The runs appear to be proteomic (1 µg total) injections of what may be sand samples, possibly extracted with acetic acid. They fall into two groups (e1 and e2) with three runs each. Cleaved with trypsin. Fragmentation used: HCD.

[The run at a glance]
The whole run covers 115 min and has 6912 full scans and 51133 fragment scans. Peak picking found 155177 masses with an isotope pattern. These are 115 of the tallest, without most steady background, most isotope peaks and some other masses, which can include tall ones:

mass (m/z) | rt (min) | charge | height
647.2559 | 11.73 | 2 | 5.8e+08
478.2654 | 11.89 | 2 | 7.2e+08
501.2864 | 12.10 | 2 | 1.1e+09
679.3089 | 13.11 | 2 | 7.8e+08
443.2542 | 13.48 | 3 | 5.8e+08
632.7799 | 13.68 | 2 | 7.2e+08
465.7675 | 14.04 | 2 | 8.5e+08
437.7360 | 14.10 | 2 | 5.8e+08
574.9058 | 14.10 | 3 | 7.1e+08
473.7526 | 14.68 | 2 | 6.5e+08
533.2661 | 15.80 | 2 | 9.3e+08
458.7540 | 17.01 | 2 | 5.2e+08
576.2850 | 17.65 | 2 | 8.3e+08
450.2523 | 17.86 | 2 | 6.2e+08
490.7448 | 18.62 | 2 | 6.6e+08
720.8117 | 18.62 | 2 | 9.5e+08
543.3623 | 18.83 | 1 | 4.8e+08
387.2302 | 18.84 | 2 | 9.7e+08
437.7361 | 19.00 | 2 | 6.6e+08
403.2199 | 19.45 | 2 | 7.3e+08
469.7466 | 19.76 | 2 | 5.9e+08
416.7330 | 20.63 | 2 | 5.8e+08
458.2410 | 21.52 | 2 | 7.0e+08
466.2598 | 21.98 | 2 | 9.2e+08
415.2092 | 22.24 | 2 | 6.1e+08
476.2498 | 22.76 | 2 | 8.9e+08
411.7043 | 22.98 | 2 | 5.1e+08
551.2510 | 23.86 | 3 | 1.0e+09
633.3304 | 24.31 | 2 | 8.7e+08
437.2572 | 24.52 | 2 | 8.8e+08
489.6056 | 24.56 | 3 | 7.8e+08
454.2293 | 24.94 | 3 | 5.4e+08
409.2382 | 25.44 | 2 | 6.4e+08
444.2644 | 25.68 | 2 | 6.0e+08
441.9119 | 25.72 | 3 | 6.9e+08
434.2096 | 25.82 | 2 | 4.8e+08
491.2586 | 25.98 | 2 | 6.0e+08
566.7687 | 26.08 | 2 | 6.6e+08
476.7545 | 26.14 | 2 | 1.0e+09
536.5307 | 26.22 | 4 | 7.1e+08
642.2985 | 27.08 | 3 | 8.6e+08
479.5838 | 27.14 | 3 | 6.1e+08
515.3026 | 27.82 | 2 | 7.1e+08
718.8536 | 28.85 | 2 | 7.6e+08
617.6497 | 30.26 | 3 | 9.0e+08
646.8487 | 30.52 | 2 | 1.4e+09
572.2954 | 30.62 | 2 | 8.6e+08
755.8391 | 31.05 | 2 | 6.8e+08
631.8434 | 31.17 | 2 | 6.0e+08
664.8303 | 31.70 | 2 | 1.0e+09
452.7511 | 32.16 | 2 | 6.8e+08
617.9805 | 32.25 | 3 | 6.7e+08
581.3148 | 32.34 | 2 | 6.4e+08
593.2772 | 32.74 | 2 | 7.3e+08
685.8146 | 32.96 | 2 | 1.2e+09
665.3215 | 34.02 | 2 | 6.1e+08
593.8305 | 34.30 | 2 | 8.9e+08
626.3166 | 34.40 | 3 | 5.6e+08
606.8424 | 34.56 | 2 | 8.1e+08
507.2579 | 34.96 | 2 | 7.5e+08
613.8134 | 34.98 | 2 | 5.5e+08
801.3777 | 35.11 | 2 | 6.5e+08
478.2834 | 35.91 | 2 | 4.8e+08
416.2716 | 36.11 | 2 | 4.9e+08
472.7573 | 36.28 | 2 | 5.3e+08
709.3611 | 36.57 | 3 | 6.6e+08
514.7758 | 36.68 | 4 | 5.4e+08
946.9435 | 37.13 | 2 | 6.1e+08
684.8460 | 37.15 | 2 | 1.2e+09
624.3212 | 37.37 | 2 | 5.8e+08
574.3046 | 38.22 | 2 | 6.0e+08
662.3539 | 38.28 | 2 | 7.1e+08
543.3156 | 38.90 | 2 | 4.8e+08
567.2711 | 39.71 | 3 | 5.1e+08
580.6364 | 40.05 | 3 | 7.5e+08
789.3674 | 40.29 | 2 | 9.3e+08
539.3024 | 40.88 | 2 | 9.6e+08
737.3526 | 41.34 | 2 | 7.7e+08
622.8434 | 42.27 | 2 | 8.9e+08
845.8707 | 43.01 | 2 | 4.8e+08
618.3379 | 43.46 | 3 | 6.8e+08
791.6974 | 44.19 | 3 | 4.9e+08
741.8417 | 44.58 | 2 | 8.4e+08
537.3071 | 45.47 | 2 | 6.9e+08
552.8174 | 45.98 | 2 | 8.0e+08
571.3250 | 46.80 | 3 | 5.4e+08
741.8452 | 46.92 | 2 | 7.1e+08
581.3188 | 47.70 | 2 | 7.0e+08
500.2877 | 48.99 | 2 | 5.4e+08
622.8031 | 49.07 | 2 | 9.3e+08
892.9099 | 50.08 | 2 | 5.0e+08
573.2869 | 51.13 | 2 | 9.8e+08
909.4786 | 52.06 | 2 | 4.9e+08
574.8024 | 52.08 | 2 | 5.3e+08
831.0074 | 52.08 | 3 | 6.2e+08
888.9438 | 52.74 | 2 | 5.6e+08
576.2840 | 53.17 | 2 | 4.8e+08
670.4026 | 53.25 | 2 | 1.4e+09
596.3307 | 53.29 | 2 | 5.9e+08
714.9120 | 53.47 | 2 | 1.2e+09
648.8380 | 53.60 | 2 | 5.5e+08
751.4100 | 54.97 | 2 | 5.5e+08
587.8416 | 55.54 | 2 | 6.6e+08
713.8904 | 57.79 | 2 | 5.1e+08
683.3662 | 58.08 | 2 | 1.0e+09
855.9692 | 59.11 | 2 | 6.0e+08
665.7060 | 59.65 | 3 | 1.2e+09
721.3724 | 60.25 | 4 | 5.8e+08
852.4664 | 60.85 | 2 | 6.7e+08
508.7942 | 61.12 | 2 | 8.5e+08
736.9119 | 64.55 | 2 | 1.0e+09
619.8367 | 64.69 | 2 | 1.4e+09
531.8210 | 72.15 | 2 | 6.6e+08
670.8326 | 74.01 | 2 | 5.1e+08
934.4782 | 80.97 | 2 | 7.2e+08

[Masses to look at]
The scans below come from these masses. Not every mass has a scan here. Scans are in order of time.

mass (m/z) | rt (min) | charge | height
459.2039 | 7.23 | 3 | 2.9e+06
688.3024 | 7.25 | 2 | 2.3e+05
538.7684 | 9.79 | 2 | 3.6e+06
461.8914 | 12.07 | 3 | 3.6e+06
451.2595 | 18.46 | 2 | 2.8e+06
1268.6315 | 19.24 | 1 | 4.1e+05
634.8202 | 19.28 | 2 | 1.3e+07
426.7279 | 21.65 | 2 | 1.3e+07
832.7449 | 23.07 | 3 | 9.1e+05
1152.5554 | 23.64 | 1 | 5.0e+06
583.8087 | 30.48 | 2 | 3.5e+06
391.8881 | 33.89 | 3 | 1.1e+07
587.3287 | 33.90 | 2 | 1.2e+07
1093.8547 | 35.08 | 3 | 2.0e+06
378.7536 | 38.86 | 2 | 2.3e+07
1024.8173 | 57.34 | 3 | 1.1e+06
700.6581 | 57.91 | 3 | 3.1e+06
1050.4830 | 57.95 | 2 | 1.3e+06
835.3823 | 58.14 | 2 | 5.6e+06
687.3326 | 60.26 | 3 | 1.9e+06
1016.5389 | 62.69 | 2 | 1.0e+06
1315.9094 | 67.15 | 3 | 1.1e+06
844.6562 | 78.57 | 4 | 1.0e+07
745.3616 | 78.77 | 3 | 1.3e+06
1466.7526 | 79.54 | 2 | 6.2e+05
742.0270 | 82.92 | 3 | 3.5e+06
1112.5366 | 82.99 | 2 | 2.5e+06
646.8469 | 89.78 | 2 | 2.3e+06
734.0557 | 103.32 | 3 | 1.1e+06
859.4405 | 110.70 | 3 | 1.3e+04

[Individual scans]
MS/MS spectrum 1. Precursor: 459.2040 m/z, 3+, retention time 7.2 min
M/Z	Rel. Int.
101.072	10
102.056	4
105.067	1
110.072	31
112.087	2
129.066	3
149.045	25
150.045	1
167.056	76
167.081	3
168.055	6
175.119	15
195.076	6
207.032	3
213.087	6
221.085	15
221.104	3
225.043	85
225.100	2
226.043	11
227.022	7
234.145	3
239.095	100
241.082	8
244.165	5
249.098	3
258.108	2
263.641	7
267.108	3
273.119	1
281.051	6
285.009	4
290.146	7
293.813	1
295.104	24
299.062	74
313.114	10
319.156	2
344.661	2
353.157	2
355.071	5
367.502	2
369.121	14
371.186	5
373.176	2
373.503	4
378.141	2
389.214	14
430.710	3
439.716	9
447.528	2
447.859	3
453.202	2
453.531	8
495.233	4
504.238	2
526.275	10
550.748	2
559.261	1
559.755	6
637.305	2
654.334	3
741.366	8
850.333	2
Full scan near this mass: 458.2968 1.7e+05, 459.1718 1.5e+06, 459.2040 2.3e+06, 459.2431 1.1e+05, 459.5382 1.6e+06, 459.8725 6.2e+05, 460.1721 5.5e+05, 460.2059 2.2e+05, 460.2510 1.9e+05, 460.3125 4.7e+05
Labelled peaks: 175.119 -> y1 +R, 290.146 -> y2 +D, 389.214 -> y3 +V, 526.275 -> y4 +H, 263.641 -> y4++, 654.334 -> y5 +Q, 741.366 -> y6 +S, 371.186 -> y6++, 439.716 -> y7++ +H, 504.238 -> y8++ +E, 241.082 -> b2 +[-17.0265]-QE, 850.333 -> b7, 273.119 -> y2-NH3, 637.305 -> y5-NH3, 319.156 -> y5-NH3++, 430.710 -> y7-H2O++, 495.233 -> y8-H2O++, 559.261 -> y9-H2O++, 559.755 -> y9-NH3++, 213.087 -> a2, 453.202 -> p-H2O+++, 453.531 -> p-NH3+++, 353.157 -> internal-HSQ, 101.072 -> imm Q, 102.056 -> imm E, 110.072 -> imm H, 112.087 -> imm R-NH3
Shortlist: {"[-17.0265]-QEQEHSQHVDR": 0.99}

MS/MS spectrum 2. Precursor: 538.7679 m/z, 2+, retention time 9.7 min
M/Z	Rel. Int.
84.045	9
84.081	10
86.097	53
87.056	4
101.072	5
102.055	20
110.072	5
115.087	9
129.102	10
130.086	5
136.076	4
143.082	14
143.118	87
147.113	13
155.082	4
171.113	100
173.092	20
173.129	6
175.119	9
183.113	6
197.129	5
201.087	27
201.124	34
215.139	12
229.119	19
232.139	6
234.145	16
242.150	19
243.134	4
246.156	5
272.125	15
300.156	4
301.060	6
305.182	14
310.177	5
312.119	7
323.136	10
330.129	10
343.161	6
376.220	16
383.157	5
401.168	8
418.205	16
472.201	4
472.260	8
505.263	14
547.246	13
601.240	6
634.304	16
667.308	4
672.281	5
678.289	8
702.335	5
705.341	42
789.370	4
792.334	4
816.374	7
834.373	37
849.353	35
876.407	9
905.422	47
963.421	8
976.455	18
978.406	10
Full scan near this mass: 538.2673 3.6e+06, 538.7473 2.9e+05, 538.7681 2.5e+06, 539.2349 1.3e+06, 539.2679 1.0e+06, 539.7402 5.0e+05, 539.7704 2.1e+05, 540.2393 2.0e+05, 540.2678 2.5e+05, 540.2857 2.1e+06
Labelled peaks: 175.119 -> y1 +R, 246.156 -> y2 +A, 472.260 -> y4 +PE, 789.370 -> y7 +STE, 876.407 -> y8 +S, 963.421 -> y9 +S, 201.124 -> b2 +LS, 702.335 -> b7, 343.161 -> y6-NH3++, 183.113 -> b2-H2O, 173.129 -> a2, 84.045 -> imm E-H2O, 86.097 -> imm L/I, 102.055 -> imm E
Shortlist: {"LSSSTEPEAR": 0.90}
Likely interfering peptide: VAAEAEEAASK (2+, m/z 538.27): 147.113 -> y1, 171.113 -> b2, 234.145 -> y2, 242.150 -> b3, 305.182 -> y3, 376.220 -> y4, 505.263 -> y5, 634.304 -> y6, 705.341 -> y7, 905.422 -> y9, 976.455 -> y10

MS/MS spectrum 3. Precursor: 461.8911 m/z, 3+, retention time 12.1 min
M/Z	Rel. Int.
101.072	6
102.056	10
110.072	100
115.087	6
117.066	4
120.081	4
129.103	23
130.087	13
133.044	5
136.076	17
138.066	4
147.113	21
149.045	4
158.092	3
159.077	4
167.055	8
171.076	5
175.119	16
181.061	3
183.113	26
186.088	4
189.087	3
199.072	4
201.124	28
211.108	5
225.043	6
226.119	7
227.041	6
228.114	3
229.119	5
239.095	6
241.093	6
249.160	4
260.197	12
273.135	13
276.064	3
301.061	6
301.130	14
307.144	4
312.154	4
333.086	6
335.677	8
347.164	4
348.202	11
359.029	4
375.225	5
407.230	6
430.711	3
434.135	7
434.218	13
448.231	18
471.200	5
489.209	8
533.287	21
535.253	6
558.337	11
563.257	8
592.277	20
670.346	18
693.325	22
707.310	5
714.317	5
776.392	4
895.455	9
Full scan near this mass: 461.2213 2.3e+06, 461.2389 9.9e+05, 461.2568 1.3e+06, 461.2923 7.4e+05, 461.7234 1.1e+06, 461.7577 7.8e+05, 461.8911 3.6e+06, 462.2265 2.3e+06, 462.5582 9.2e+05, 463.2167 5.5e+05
Labelled peaks: 175.119 -> y1 +R, 434.218 -> y3 +C[+57.0215]V, 533.287 -> y4 +V, 670.346 -> y5 +H, 335.677 -> y5++, 895.455 -> y7 +PQ, 448.231 -> y7++, 301.130 -> b2 +HY, 489.209 -> b4 +ST, 714.317 -> b6 +PQ, 158.092 -> y1-NH3, 471.200 -> b4-H2O, 273.135 -> a2, 171.076 -> internal-ST-H2O, 189.087 -> internal-ST, 226.119 -> internal-PQ, 101.072 -> imm Q, 110.072 -> imm H, 133.044 -> imm C(cam), 136.076 -> imm Y
Shortlist: {"HYSTPQHVC[+57.0215]VR": 0.99}

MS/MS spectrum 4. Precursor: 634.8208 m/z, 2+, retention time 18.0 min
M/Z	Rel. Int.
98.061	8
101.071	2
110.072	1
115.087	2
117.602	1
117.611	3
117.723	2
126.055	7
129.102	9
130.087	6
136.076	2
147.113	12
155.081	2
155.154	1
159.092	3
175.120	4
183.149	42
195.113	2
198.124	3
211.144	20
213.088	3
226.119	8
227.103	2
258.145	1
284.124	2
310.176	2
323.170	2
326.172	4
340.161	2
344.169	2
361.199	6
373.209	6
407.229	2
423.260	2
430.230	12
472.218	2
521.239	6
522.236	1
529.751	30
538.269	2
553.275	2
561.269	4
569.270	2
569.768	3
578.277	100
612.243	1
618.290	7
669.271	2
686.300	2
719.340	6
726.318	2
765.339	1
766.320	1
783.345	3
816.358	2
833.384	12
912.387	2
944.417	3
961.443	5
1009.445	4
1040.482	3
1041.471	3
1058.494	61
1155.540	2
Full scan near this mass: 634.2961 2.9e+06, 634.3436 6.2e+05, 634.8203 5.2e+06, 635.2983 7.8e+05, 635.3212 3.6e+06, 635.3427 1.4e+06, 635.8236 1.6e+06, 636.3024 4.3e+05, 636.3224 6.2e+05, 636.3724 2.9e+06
Labelled peaks: 147.113 -> y1 +K, 373.209 -> y3 +PE, 430.230 -> y4 +G, 561.269 -> y5 +M, 618.290 -> y6 +G, 719.340 -> y7 +T, 833.384 -> y8 +N, 961.443 -> y9 +Q, 1058.494 -> y10 +P, 529.751 -> y10++, 1155.540 -> y11 +P, 578.277 -> y11++, 211.144 -> b2 +LP, 129.102 -> y1-H2O, 130.087 -> y1-NH3, 258.145 -> y2-H2O, 816.358 -> y8-NH3, 944.417 -> y9-NH3, 472.218 -> y9-H2O++, 1040.482 -> y10-H2O, 1041.471 -> y10-NH3, 521.239 -> y10-NH3++, 569.270 -> y11-H2O++, 569.768 -> y11-NH3++, 183.149 -> a2, 155.081 -> internal-GP, 195.113 -> internal-PP, 198.124 -> internal-PQ-CO, 226.119 -> internal-PQ, 227.103 -> internal-PE, 284.124 -> internal-GPE, 323.170 -> internal-PPQ, 340.161 -> internal-PQN, 101.071 -> imm Q
Shortlist: {"LPPQNTGMGPEK": 0.99}

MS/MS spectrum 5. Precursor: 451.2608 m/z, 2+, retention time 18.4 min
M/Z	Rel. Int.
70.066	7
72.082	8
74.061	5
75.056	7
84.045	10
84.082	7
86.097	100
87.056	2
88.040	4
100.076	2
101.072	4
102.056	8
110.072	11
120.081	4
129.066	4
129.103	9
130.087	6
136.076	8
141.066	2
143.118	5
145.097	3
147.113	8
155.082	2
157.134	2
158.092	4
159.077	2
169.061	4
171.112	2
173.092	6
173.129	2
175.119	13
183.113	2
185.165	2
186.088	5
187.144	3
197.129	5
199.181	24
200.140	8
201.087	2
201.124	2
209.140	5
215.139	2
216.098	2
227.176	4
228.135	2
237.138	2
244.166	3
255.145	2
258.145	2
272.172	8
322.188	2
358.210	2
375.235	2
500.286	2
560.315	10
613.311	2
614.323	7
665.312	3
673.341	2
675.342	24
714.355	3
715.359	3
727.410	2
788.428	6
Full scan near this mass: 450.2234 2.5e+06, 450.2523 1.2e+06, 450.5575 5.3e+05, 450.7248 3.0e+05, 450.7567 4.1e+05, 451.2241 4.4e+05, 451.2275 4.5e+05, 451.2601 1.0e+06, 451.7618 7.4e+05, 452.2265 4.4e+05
Labelled peaks: 175.119 -> y1 +R, 375.235 -> y3 +TV, 560.315 -> y5 +GQ, 675.342 -> y6 +D, 788.428 -> y7 +L, 227.176 -> b2 +LL, 158.092 -> y1-NH3, 358.210 -> y3-NH3, 199.181 -> a2, 173.129 -> internal-TV-CO, 183.113 -> internal-TV-H2O, 186.088 -> internal-GQ, 201.124 -> internal-TV, 72.082 -> imm V, 74.061 -> imm T, 84.045 -> imm Q-NH3, 86.097 -> imm L/I, 88.040 -> imm D, 101.072 -> imm Q
Shortlist: {"LLDGQTVR": 0.99}

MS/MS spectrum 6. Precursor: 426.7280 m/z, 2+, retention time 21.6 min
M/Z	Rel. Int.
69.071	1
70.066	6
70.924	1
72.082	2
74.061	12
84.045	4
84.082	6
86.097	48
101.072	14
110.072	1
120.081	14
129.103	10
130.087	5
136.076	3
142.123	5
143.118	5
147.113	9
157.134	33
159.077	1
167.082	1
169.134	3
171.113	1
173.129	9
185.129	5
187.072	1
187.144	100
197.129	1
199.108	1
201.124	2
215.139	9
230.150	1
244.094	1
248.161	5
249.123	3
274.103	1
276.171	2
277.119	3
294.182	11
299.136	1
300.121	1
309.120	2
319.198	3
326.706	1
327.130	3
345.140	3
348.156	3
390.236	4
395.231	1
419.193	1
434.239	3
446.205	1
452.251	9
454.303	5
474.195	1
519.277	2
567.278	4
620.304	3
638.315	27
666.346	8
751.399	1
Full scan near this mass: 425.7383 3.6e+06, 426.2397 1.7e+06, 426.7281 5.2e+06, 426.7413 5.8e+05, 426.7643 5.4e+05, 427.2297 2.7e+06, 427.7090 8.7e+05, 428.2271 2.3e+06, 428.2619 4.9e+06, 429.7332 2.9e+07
Labelled peaks: 147.113 -> y1 +K, 294.182 -> y2 +F, 395.231 -> y3 +T, 452.251 -> y4 +G, 567.278 -> y5 +D, 638.315 -> y6 +A, 751.399 -> y7 +I, 215.139 -> b2 +TI, 129.103 -> y1-H2O, 130.087 -> y1-NH3, 276.171 -> y2-H2O, 434.239 -> y4-H2O, 620.304 -> y6-H2O, 197.129 -> b2-H2O, 74.061 -> a1, 187.144 -> a2, 157.134 -> internal-IA-CO, 159.077 -> internal-GT, 185.129 -> internal-IA, 187.072 -> internal-AD, 244.094 -> internal-ADG, 249.123 -> internal-TF, 274.103 -> internal-DGT, 345.140 -> internal-ADGT, 84.082 -> imm K-NH3, 86.097 -> imm L/I, 120.081 -> imm F
Shortlist: {"TIADGTFK": 0.50, "TLADGTFK": 0.50}
The I/L forms fit the peaks equally well.

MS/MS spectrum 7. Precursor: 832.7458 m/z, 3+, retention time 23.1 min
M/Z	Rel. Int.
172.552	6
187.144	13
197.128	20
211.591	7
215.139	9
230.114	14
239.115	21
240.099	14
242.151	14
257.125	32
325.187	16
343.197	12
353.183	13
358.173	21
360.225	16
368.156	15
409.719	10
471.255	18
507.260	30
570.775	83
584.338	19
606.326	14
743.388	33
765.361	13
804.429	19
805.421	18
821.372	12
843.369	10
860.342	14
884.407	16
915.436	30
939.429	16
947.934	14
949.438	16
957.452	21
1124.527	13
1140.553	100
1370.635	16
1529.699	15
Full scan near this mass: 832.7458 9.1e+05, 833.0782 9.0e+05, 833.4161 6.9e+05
Labelled peaks: 507.260 -> y4, 606.326 -> y5 +V, 743.388 -> y6 +H, 915.436 -> y8 +GD, 1140.553 -> y10 +PQ, 570.775 -> y10++, 1370.635 -> y12 +TE, 215.139 -> b2 +LT, 343.197 -> b3 +Q, 471.255 -> b4 +Q, 584.338 -> b5 +L, 884.407 -> y16-NH3++, 947.934 -> y17-H2O++, 197.128 -> b2-H2O, 325.187 -> b3-H2O, 187.144 -> a2, 230.114 -> internal-TQ, 242.151 -> internal-QL, 257.125 -> internal-QQ, 358.173 -> internal-TQQ
Shortlist: {"LTQQLQQQGTTEPQGDHVC[+57.0215]TVK": 0.90}

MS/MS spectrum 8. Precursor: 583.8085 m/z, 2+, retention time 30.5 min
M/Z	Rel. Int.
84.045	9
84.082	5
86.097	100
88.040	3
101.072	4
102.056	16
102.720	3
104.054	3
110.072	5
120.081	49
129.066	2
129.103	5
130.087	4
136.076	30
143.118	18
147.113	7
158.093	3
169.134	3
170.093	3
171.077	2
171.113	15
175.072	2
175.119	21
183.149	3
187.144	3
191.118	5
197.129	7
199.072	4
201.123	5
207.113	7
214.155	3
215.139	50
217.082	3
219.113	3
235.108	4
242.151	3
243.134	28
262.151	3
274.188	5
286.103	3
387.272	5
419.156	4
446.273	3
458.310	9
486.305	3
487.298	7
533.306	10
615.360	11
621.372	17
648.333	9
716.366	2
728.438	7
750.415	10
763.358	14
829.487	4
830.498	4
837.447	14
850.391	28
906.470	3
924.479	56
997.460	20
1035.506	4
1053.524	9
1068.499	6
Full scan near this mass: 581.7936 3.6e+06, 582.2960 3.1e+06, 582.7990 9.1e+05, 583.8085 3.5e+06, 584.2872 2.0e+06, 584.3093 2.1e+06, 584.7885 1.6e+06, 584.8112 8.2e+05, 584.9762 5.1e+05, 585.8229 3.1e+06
Labelled peaks: 175.119 -> y1 +R, 274.188 -> y2 +V, 387.272 -> y3 +I, 458.310 -> y4 +A, 621.372 -> y5 +Y, 750.415 -> y6 +E, 837.447 -> y7 +S, 924.479 -> y8 +S, 1053.524 -> y9 +E, 243.134 -> b2 +LE, 158.093 -> y1-NH3, 906.470 -> y8-H2O, 1035.506 -> y9-H2O, 215.139 -> a2, 175.072 -> internal-SS, 199.072 -> internal-ES-H2O, 207.113 -> internal-YA-CO, 217.082 -> internal-ES, 235.108 -> internal-YA, 84.045 -> imm E-H2O, 86.097 -> imm L/I, 102.056 -> imm E, 136.076 -> imm Y
Shortlist: {"LESSEYAIVR": 0.99}

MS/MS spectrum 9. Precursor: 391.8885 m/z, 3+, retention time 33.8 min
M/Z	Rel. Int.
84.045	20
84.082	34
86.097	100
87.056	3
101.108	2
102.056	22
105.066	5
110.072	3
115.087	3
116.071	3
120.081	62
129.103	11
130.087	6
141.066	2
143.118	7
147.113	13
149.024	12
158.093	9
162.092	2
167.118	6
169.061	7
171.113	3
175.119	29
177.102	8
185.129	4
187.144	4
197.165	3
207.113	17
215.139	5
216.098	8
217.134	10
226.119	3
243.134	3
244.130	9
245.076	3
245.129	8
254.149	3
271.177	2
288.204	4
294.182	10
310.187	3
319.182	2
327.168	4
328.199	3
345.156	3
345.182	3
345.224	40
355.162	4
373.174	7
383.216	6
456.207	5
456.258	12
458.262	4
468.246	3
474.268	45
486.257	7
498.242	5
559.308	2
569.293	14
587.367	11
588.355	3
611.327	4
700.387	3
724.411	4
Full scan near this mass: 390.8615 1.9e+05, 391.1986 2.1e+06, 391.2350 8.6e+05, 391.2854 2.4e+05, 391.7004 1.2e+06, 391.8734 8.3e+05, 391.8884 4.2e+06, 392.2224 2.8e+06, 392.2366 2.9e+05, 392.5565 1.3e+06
Labelled peaks: 175.119 -> y1 +R, 288.204 -> y2 +I, 345.224 -> y3 +G, 474.268 -> y4 +E, 294.182 -> y5++ +L, 244.130 -> b2 +KD, 373.174 -> b3 +E, 486.257 -> b4 +L, 700.387 -> b6 +TL, 158.093 -> y1-NH3, 271.177 -> y2-NH3, 328.199 -> y3-NH3, 456.258 -> y4-H2O, 226.119 -> b2-H2O, 355.162 -> b3-H2O, 468.246 -> b4-H2O, 569.293 -> b5-H2O, 101.108 -> a1, 458.262 -> a4, 143.118 -> internal-GI-CO, 171.113 -> internal-GI, 187.144 -> internal-LT-CO, 215.139 -> internal-LT, 243.134 -> internal-EL, 245.076 -> internal-DE, 84.045 -> imm E-H2O, 84.082 -> imm K-NH3, 86.097 -> imm L/I, 102.056 -> imm E
Shortlist: {"KDELTLEGIR": 0.99}

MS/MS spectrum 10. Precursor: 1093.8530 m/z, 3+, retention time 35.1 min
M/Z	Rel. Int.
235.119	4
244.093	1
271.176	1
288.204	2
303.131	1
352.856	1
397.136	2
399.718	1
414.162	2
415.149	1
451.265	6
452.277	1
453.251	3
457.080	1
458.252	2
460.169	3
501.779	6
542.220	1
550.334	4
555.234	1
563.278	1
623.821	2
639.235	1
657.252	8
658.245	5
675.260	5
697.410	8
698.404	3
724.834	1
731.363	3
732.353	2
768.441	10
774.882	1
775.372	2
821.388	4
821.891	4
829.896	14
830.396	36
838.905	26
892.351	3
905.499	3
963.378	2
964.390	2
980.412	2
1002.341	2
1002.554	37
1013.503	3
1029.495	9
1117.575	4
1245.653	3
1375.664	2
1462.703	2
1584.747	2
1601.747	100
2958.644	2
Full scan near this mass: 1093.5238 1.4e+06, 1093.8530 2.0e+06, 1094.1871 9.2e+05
Labelled peaks: none
Shortlist: no peptide assigned

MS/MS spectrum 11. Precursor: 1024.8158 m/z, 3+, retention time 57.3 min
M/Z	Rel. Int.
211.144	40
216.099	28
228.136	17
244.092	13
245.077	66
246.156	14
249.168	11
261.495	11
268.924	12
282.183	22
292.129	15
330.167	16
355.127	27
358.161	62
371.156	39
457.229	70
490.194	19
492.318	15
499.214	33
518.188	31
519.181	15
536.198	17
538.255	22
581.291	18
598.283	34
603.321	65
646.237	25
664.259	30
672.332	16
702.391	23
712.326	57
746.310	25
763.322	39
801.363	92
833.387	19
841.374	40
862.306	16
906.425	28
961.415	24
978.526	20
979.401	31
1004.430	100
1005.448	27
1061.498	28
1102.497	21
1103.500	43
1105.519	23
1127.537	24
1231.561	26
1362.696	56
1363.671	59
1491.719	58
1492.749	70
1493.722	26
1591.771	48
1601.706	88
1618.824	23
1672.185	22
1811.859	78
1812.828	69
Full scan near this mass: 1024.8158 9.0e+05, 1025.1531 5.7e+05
Labelled peaks: 538.255 -> y4, 712.326 -> y6 +SS, 841.374 -> y7 +E, 1004.430 -> y8 +Y, 1103.500 -> y9 +V, 1231.561 -> y10 +Q, 1601.706 -> y14, 801.363 -> y14++, 1811.859 -> y16 +PL, 906.425 -> y16++, 536.198 -> b4, 664.259 -> b5 +Q, 763.322 -> b6 +V, 979.401 -> b8 +SQ[+0.9840], 355.127 -> b3-H2O, 518.188 -> b4-H2O, 282.183 -> internal-PAI, 371.156 -> internal-PSAD, 492.318 -> internal-PAIPL, 499.214 -> internal-PSADQ, 581.291 -> internal-PLPSAD, 598.283 -> internal-PSADQV
Shortlist: {"EENYQVSQ[+0.9840]PAIPLPSADQVYESSNYNK via the M+1 peak": 0.50, "EENYQVSQPAIPLPSADQVYESSNYNK via the M+2 peak": 0.40}
Deamidation and a 13C precursor both add about 1 Da.

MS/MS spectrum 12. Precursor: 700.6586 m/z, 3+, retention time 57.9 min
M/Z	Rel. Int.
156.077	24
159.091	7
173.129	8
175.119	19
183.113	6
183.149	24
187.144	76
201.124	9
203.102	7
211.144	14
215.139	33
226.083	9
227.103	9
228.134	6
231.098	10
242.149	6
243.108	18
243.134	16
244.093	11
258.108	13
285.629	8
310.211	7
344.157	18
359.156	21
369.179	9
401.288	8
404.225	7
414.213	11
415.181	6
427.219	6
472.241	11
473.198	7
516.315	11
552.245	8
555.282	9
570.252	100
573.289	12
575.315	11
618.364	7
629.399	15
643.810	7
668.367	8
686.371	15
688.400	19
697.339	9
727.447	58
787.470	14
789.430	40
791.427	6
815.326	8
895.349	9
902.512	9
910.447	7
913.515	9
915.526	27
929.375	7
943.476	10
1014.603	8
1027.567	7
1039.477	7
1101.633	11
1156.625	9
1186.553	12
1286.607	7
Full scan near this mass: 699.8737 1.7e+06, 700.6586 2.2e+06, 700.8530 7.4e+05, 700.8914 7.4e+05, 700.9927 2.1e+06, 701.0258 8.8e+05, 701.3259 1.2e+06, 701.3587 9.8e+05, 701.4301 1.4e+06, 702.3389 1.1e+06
Labelled peaks: 156.077 -> y1 +H, 243.108 -> y2 +S, 344.157 -> y3 +T, 473.198 -> y4 +E, 570.252 -> y5 +P, 285.629 -> y5++, 815.326 -> y7 +NM, 929.375 -> y8 +N, 215.139 -> b2 +TI, 573.289 -> b5 +TEQ, 686.371 -> b6 +I, 943.476 -> b8 +QE, 552.245 -> y5-H2O, 427.219 -> b4-H2O, 555.282 -> b5-H2O, 668.367 -> b6-H2O, 187.144 -> a2, 359.156 -> internal-TEQ, 415.181 -> internal-PETS, 472.241 -> internal-ITEQ
Shortlist: {"TITEQIQEVENNMPETSH": 0.99}

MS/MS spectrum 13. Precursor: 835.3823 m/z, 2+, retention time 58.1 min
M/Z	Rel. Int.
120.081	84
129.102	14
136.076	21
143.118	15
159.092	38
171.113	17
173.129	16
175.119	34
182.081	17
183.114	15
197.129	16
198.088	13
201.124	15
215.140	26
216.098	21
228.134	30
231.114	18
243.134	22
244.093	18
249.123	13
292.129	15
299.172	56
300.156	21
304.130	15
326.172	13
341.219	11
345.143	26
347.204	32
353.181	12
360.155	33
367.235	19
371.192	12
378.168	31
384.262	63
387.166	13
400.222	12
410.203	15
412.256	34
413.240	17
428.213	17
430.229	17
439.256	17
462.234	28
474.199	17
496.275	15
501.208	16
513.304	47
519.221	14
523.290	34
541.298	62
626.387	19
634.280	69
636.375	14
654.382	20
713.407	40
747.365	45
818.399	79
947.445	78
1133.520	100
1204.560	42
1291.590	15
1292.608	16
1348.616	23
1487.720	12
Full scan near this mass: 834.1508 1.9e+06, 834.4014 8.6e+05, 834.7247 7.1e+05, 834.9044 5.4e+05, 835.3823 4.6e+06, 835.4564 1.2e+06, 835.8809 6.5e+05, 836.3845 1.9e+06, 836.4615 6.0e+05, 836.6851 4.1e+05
Labelled peaks: 175.119 -> y1 +R, 347.204 -> y3 +AT, 462.234 -> y4 +D, 634.280 -> y6 +GD, 747.365 -> y7 +L, 818.399 -> y8 +A, 947.445 -> y9 +E, 1133.520 -> y10 +W, 1204.560 -> y11 +A, 1291.590 -> y12 +S, 1348.616 -> y13 +G, 304.130 -> b3-H2O, 519.221 -> b6-H2O, 198.088 -> internal-GSA-H2O, 216.098 -> internal-GSA, 292.129 -> internal-SFG, 371.192 -> internal-EALG, 387.166 -> internal-AWE, 474.199 -> internal-SAWE, 120.081 -> imm F, 159.092 -> imm W
Shortlist: {"SSFGSAWEALGDDATR": 0.99}

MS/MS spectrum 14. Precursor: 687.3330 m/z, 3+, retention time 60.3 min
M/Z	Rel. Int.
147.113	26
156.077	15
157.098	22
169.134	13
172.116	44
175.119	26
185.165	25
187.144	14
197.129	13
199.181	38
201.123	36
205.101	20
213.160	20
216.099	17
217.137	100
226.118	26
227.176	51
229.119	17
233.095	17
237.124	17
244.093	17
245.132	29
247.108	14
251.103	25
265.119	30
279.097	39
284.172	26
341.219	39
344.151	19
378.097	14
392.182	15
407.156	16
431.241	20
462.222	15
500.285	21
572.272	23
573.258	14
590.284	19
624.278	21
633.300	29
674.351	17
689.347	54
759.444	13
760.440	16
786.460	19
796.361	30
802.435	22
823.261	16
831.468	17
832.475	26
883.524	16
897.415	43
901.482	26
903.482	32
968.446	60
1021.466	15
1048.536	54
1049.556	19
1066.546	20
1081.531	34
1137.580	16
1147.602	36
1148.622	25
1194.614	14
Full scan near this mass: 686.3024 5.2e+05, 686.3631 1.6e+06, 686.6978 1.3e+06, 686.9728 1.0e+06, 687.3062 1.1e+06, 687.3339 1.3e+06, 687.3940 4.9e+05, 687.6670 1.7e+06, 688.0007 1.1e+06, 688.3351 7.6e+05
Labelled peaks: 147.113 -> y1 +K, 284.172 -> y2 +H, 431.241 -> y3 +F, 633.300 -> y5 +SD, 796.361 -> y6 +Y, 897.415 -> y7 +T, 968.446 -> y8 +A, 1081.531 -> y9 +L, 1194.614 -> y10 +L, 245.132 -> b2 +ML, 217.137 -> a2, 392.182 -> internal-LYD, 407.156 -> internal-YDQ
Shortlist: {"MLYDQSQLLATYSDFHK": 0.99}
Likely interfering peptide: TMEGDC[+57.0215]EVAYTIVQEGEK (3+, m/z 686.97): 233.095 -> b2, 462.222 -> y4, 689.347 -> y6, 802.435 -> y7, 823.261 -> b7, 903.482 -> y8, 1066.546 -> y9, 1137.580 -> y10

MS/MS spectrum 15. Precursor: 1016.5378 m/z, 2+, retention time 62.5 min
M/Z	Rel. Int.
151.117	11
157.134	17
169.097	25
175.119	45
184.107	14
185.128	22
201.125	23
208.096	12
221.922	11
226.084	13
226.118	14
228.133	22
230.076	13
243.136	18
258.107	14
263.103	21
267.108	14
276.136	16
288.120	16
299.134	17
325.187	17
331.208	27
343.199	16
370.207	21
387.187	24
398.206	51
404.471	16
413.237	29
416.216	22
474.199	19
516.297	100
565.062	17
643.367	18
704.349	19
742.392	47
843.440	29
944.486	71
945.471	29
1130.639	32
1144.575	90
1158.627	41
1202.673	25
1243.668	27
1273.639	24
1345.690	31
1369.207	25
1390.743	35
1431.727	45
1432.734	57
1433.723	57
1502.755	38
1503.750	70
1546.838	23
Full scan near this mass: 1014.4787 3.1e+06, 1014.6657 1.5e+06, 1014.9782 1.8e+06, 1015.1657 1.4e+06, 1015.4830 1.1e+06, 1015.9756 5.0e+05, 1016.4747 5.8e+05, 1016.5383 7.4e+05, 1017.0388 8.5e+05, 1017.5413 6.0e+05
Labelled peaks: 175.119 -> y1 +R, 331.208 -> y3 +VG, 742.392 -> y7, 843.440 -> y8 +T, 944.486 -> y9 +T, 1144.575 -> y11 +SI, 1243.668 -> y12 +V, 185.128 -> b2 +AI, 413.237 -> b4 +ID, 157.134 -> a2, 398.206 -> internal-TPAQ, 416.216 -> internal-QTVS
Shortlist: {"AIIDFQTVSITTPAQDVGR": 0.99}

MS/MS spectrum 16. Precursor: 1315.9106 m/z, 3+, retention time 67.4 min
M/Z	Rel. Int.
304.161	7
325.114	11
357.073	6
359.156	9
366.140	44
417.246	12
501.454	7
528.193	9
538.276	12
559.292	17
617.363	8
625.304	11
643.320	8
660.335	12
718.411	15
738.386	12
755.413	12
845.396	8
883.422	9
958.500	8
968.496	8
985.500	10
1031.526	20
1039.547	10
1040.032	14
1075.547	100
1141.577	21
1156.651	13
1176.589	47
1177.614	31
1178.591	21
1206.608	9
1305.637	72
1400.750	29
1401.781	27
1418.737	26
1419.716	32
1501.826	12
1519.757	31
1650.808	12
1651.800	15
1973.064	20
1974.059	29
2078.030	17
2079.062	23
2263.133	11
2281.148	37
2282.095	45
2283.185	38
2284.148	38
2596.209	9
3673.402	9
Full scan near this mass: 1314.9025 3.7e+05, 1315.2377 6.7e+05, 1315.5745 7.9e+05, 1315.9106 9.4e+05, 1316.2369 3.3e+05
Labelled peaks: none
Shortlist: no confident match

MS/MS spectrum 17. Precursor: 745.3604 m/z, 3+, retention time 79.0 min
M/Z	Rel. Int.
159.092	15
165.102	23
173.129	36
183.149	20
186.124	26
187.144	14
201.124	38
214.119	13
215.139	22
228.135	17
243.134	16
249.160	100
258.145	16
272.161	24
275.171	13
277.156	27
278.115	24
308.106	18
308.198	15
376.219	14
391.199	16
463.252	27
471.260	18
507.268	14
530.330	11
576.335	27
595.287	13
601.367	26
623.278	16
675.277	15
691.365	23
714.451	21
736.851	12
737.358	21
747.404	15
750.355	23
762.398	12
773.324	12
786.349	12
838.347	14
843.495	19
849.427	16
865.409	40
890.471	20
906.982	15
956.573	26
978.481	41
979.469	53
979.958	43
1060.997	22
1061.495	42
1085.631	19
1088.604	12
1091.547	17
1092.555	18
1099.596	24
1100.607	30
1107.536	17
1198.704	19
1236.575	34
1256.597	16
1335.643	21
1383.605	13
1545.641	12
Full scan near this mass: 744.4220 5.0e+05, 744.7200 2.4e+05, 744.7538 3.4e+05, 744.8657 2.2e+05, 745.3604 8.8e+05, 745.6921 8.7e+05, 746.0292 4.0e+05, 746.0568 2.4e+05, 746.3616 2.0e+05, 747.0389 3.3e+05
Labelled peaks: 275.171 -> y2 +QK, 376.219 -> y3 +T, 463.252 -> y4 +S, 576.335 -> y5 +L, 691.365 -> y6 +D, 762.398 -> y7 +A, 865.409 -> y8 +C, 978.481 -> y9 +L, 1107.536 -> y10 +E, 1236.575 -> y11 +E, 1335.643 -> y12 +V, 979.469 -> y17++, 1060.997 -> y18++ +Y, 277.156 -> b2 +IY, 391.199 -> b3 +N, 1256.597 -> b10, 736.851 -> b12++ +LC, 258.145 -> y2-NH3, 249.160 -> a2, 737.358 -> b12++ iso1, 1061.495 -> y18++ iso1
Shortlist: {"IYNLEEHVEELCADLSTQK": 0.99}

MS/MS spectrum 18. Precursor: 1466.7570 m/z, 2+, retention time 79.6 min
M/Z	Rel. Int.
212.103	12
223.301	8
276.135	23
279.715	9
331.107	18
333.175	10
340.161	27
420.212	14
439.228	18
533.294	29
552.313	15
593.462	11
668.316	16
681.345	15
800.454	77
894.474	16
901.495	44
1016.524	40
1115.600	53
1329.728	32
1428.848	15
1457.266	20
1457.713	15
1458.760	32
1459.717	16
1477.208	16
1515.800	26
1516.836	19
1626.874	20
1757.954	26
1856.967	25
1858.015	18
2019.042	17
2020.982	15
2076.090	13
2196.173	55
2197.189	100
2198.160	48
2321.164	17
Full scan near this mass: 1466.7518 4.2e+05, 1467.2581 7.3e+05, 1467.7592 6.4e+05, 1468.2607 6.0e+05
Labelled peaks: 333.175 -> y3 +GEK, 420.212 -> y4 +S, 533.294 -> y5 +L, 800.454 -> y8 +PGI, 901.495 -> y9 +T, 1016.524 -> y10 +D, 1115.600 -> y11 +V, 1329.728 -> y13 +TI, 1757.954 -> y17, 2196.173 -> y21, 276.135 -> b2 +FQ, 1626.874 -> y16-H2O, 212.103 -> internal-PN, 340.161 -> internal-PNQ, 439.228 -> internal-PNQV, 552.313 -> internal-PNQVL, 2197.189 -> y21 iso1
Shortlist: {"FQC[+57.0215]STLPNQVLESVTIVDTPGILSGEK": 0.90}

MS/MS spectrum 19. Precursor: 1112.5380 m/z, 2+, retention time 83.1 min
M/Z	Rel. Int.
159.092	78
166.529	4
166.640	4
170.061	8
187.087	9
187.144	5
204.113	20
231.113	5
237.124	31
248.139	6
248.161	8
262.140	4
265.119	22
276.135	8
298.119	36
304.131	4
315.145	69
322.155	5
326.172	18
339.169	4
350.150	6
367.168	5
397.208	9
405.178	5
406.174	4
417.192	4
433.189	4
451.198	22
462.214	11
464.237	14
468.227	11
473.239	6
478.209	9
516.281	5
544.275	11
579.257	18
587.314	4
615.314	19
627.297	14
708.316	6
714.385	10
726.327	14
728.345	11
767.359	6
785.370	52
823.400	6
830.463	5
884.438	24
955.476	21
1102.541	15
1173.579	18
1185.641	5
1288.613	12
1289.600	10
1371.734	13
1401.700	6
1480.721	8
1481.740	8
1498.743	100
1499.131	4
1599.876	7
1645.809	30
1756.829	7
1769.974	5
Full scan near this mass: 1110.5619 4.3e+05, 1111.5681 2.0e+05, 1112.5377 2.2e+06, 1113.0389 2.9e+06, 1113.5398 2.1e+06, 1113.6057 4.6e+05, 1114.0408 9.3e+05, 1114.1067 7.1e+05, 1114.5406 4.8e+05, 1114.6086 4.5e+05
Labelled peaks: 248.161 -> y2 +TK, 464.237 -> y4 +SE, 627.297 -> y5 +Y, 728.345 -> y6 +T, 785.370 -> y7 +G, 884.438 -> y8 +V, 955.476 -> y9 +A, 1102.541 -> y10 +F, 1173.579 -> y11 +A, 1288.613 -> y12 +D, 1401.700 -> y13 +L, 1498.743 -> y14 +P, 1645.809 -> y15 +F, 823.400 -> y15++, 265.119 -> b2 +TY, 451.198 -> b3 +W, 579.257 -> b4 +Q, 726.327 -> b5 +F, 767.359 -> y7-H2O, 1480.721 -> y14-H2O, 1756.829 -> y16-NH3, 433.189 -> b3-H2O, 708.316 -> b5-H2O, 237.124 -> a2, 248.139 -> internal-QF-CO, 276.135 -> internal-QF, 315.145 -> internal-WQ, 322.155 -> internal-YW-CO, 326.172 -> internal-PLD, 350.150 -> internal-YW, 397.208 -> internal-PLDA, 405.178 -> internal-DAFA, 462.214 -> internal-WQF, 473.239 -> internal-FPLD, 478.209 -> internal-YWQ, 544.275 -> internal-PLDAF, 615.314 -> internal-PLDAFA, 159.092 -> imm W
Shortlist: {"TYWQFPLDAFAVGTYSETK": 0.99}

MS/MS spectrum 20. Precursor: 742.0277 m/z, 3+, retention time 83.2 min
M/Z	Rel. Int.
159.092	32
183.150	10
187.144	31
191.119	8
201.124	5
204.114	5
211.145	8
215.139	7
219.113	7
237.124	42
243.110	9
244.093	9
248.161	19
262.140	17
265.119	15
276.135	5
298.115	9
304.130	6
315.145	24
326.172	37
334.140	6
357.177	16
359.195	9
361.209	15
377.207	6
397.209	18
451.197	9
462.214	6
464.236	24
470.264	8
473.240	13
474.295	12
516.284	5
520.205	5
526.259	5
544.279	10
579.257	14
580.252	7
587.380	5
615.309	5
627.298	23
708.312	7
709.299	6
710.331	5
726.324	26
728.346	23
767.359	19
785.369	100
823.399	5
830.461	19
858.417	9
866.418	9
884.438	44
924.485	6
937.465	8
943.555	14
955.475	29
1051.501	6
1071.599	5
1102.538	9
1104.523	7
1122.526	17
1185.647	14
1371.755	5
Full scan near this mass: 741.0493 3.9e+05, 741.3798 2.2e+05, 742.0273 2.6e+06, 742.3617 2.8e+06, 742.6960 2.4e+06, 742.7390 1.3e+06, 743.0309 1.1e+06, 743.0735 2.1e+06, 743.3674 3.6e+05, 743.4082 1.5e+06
The same neutral mass as scan 19, in a different charge state and at about the same time. Shared peaks include scan 19's y2, y4, y5, y6, y7, y8, y9 and y10.
Labelled peaks: 248.161 -> y2 +TK, 377.207 -> y3 +E, 464.236 -> y4 +S, 627.298 -> y5 +Y, 728.346 -> y6 +T, 785.369 -> y7 +G, 884.438 -> y8 +V, 955.475 -> y9 +A, 1102.538 -> y10 +F, 265.119 -> b2 +TY, 451.197 -> b3 +W, 579.257 -> b4 +Q, 726.324 -> b5 +F, 1051.501 -> b8 +PLD, 1122.526 -> b9 +A, 359.195 -> y3-H2O, 710.331 -> y6-H2O, 767.359 -> y7-H2O, 866.418 -> y8-H2O, 937.465 -> y9-H2O, 708.312 -> b5-H2O, 709.299 -> b5-NH3, 1104.523 -> b9-H2O, 237.124 -> a2, 183.150 -> internal-PL-CO, 191.119 -> internal-AF-CO, 211.145 -> internal-PL, 219.113 -> internal-AF, 276.135 -> internal-QF, 315.145 -> internal-WQ, 326.172 -> internal-PLD, 334.140 -> internal-DAF, 397.209 -> internal-PLDA, 462.214 -> internal-WQF, 473.240 -> internal-FPLD, 544.279 -> internal-PLDAF, 159.092 -> imm W
Shortlist: {"TYWQFPLDAFAVGTYSETK": 0.99}
Likely interfering peptide: TIGNAGLDISVNQLNEIIVDK (3+, m/z 742.74): 215.139 -> b2, 262.140 -> y2, 361.209 -> y3, 474.295 -> y4, 587.380 -> y5, 830.461 -> y7, 1071.599 -> y9, 1185.647 -> y10, 1371.755 -> y12

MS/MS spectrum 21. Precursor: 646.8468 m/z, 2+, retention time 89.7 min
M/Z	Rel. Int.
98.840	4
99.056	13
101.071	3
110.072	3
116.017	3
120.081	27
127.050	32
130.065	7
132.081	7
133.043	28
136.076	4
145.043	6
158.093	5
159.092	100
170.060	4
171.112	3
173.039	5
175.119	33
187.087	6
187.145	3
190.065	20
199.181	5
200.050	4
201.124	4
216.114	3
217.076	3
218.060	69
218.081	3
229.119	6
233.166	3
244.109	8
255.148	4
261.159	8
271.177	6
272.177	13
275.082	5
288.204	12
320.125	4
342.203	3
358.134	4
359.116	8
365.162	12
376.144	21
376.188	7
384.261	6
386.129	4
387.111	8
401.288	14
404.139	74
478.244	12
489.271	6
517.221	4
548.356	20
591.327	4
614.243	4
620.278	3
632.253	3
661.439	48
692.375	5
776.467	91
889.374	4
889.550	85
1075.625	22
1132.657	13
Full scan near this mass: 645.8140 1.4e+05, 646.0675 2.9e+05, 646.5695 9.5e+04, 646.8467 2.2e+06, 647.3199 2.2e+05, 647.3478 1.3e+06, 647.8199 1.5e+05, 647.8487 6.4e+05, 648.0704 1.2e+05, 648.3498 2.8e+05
Labelled peaks: 175.119 -> y1 +R, 288.204 -> y2 +L, 401.288 -> y3 +L, 548.356 -> y4 +F, 661.439 -> y5 +L, 776.467 -> y6 +D, 889.550 -> y7 +I, 1075.625 -> y8 +W, 1132.657 -> y9 +G, 218.060 -> b2 +C[+57.0215]G, 404.139 -> b3 +W, 517.221 -> b4 +I, 632.253 -> b5 +D, 158.093 -> y1-NH3, 271.177 -> y2-NH3, 384.261 -> y3-NH3, 200.050 -> b2-H2O, 386.129 -> b3-H2O, 614.243 -> b5-H2O, 133.043 -> a1, 190.065 -> a2, 376.144 -> a3, 201.124 -> internal-ID-CO, 216.114 -> internal-GW-CO, 229.119 -> internal-ID, 233.166 -> internal-LF-CO, 244.109 -> internal-GW, 261.159 -> internal-LF, 342.203 -> internal-IDL, 376.188 -> internal-DLF, 489.271 -> internal-IDLF, 120.081 -> imm F, 159.092 -> imm W
Shortlist: {"C[+57.0215]GWIDLFLLR": 0.99}

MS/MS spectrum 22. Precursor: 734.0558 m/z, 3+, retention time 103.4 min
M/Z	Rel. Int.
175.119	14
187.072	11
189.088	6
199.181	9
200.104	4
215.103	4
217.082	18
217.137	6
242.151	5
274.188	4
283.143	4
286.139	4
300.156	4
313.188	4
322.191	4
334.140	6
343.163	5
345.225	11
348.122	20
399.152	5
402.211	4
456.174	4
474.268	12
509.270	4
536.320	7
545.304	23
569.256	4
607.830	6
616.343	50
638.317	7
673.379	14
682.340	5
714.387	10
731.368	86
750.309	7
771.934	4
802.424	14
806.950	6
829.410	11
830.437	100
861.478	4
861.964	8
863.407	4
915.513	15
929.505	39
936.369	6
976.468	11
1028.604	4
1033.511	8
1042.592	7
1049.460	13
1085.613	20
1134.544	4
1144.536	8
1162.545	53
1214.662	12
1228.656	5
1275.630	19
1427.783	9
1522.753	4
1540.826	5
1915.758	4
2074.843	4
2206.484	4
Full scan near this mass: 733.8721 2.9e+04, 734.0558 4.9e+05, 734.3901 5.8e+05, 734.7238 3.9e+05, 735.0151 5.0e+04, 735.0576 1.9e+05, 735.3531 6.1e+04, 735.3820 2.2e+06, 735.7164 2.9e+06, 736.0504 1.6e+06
Labelled peaks: 175.119 -> y1 +R, 322.191 -> y2 +F, 536.320 -> y4 +TL, 673.379 -> y5 +H, 802.424 -> y6 +E, 915.513 -> y7 +L, 1085.613 -> y9 +GI, 1214.662 -> y10 +E, 607.830 -> y10++, 1427.783 -> y13 +GGV, 714.387 -> y13++, 217.082 -> b2 +TD, 348.122 -> b3 +M, 861.478 -> y16-H2O++, 861.964 -> y16-NH3++, 189.088 -> a2, 242.151 -> internal-ALG, 286.139 -> internal-GVE, 300.156 -> internal-EGI, 313.188 -> internal-IQA, 343.163 -> internal-GGVE
Shortlist: {"TDMIQALGGVEGILEHTLFR": 0.99}

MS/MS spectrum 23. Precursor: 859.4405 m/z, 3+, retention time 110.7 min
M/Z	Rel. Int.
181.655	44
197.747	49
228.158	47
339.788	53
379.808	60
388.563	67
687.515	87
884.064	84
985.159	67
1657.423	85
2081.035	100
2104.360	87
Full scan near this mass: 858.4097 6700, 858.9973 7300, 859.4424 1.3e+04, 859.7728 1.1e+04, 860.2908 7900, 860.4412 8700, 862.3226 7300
Labelled peaks: none
Shortlist: unidentified

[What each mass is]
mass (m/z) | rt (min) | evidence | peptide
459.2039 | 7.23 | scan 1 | [-17.0265]-QEQEHSQHVDR
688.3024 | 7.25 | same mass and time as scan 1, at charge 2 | [-17.0265]-QEQEHSQHVDR
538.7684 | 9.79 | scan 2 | LSSSTEPEAR
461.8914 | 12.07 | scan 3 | HYSTPQHVC[+57.0215]VR
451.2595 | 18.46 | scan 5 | LLDGQTVR
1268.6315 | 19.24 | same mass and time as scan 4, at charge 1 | LPPQNTGMGPEK
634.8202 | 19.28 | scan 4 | LPPQNTGMGPEK
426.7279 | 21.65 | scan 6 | TIADGTFK (I or L uncertain)
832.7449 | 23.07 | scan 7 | LTQQLQQQGTTEPQGDHVC[+57.0215]TVK
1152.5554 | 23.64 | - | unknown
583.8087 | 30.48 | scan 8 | LESSEYAIVR
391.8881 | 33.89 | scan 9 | KDELTLEGIR
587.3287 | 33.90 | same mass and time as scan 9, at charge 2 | KDELTLEGIR
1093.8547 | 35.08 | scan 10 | unknown
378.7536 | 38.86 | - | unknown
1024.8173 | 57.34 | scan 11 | EENYQVSQ[+0.9840]PAIPLPSADQVYESSNYNK via the M+1 peak (uncertain)
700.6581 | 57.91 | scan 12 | TITEQIQEVENNMPETSH
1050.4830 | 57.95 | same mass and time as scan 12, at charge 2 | TITEQIQEVENNMPETSH
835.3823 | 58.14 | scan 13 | SSFGSAWEALGDDATR
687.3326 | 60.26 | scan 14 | MLYDQSQLLATYSDFHK
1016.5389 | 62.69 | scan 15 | AIIDFQTVSITTPAQDVGR
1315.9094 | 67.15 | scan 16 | unknown
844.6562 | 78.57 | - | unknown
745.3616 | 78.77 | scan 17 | IYNLEEHVEELCADLSTQK
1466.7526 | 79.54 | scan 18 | FQC[+57.0215]STLPNQVLESVTIVDTPGILSGEK
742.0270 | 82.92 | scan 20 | TYWQFPLDAFAVGTYSETK
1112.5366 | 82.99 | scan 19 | TYWQFPLDAFAVGTYSETK
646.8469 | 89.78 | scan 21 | C[+57.0215]GWIDLFLLR
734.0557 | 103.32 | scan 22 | TDMIQALGGVEGILEHTLFR
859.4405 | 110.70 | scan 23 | unknown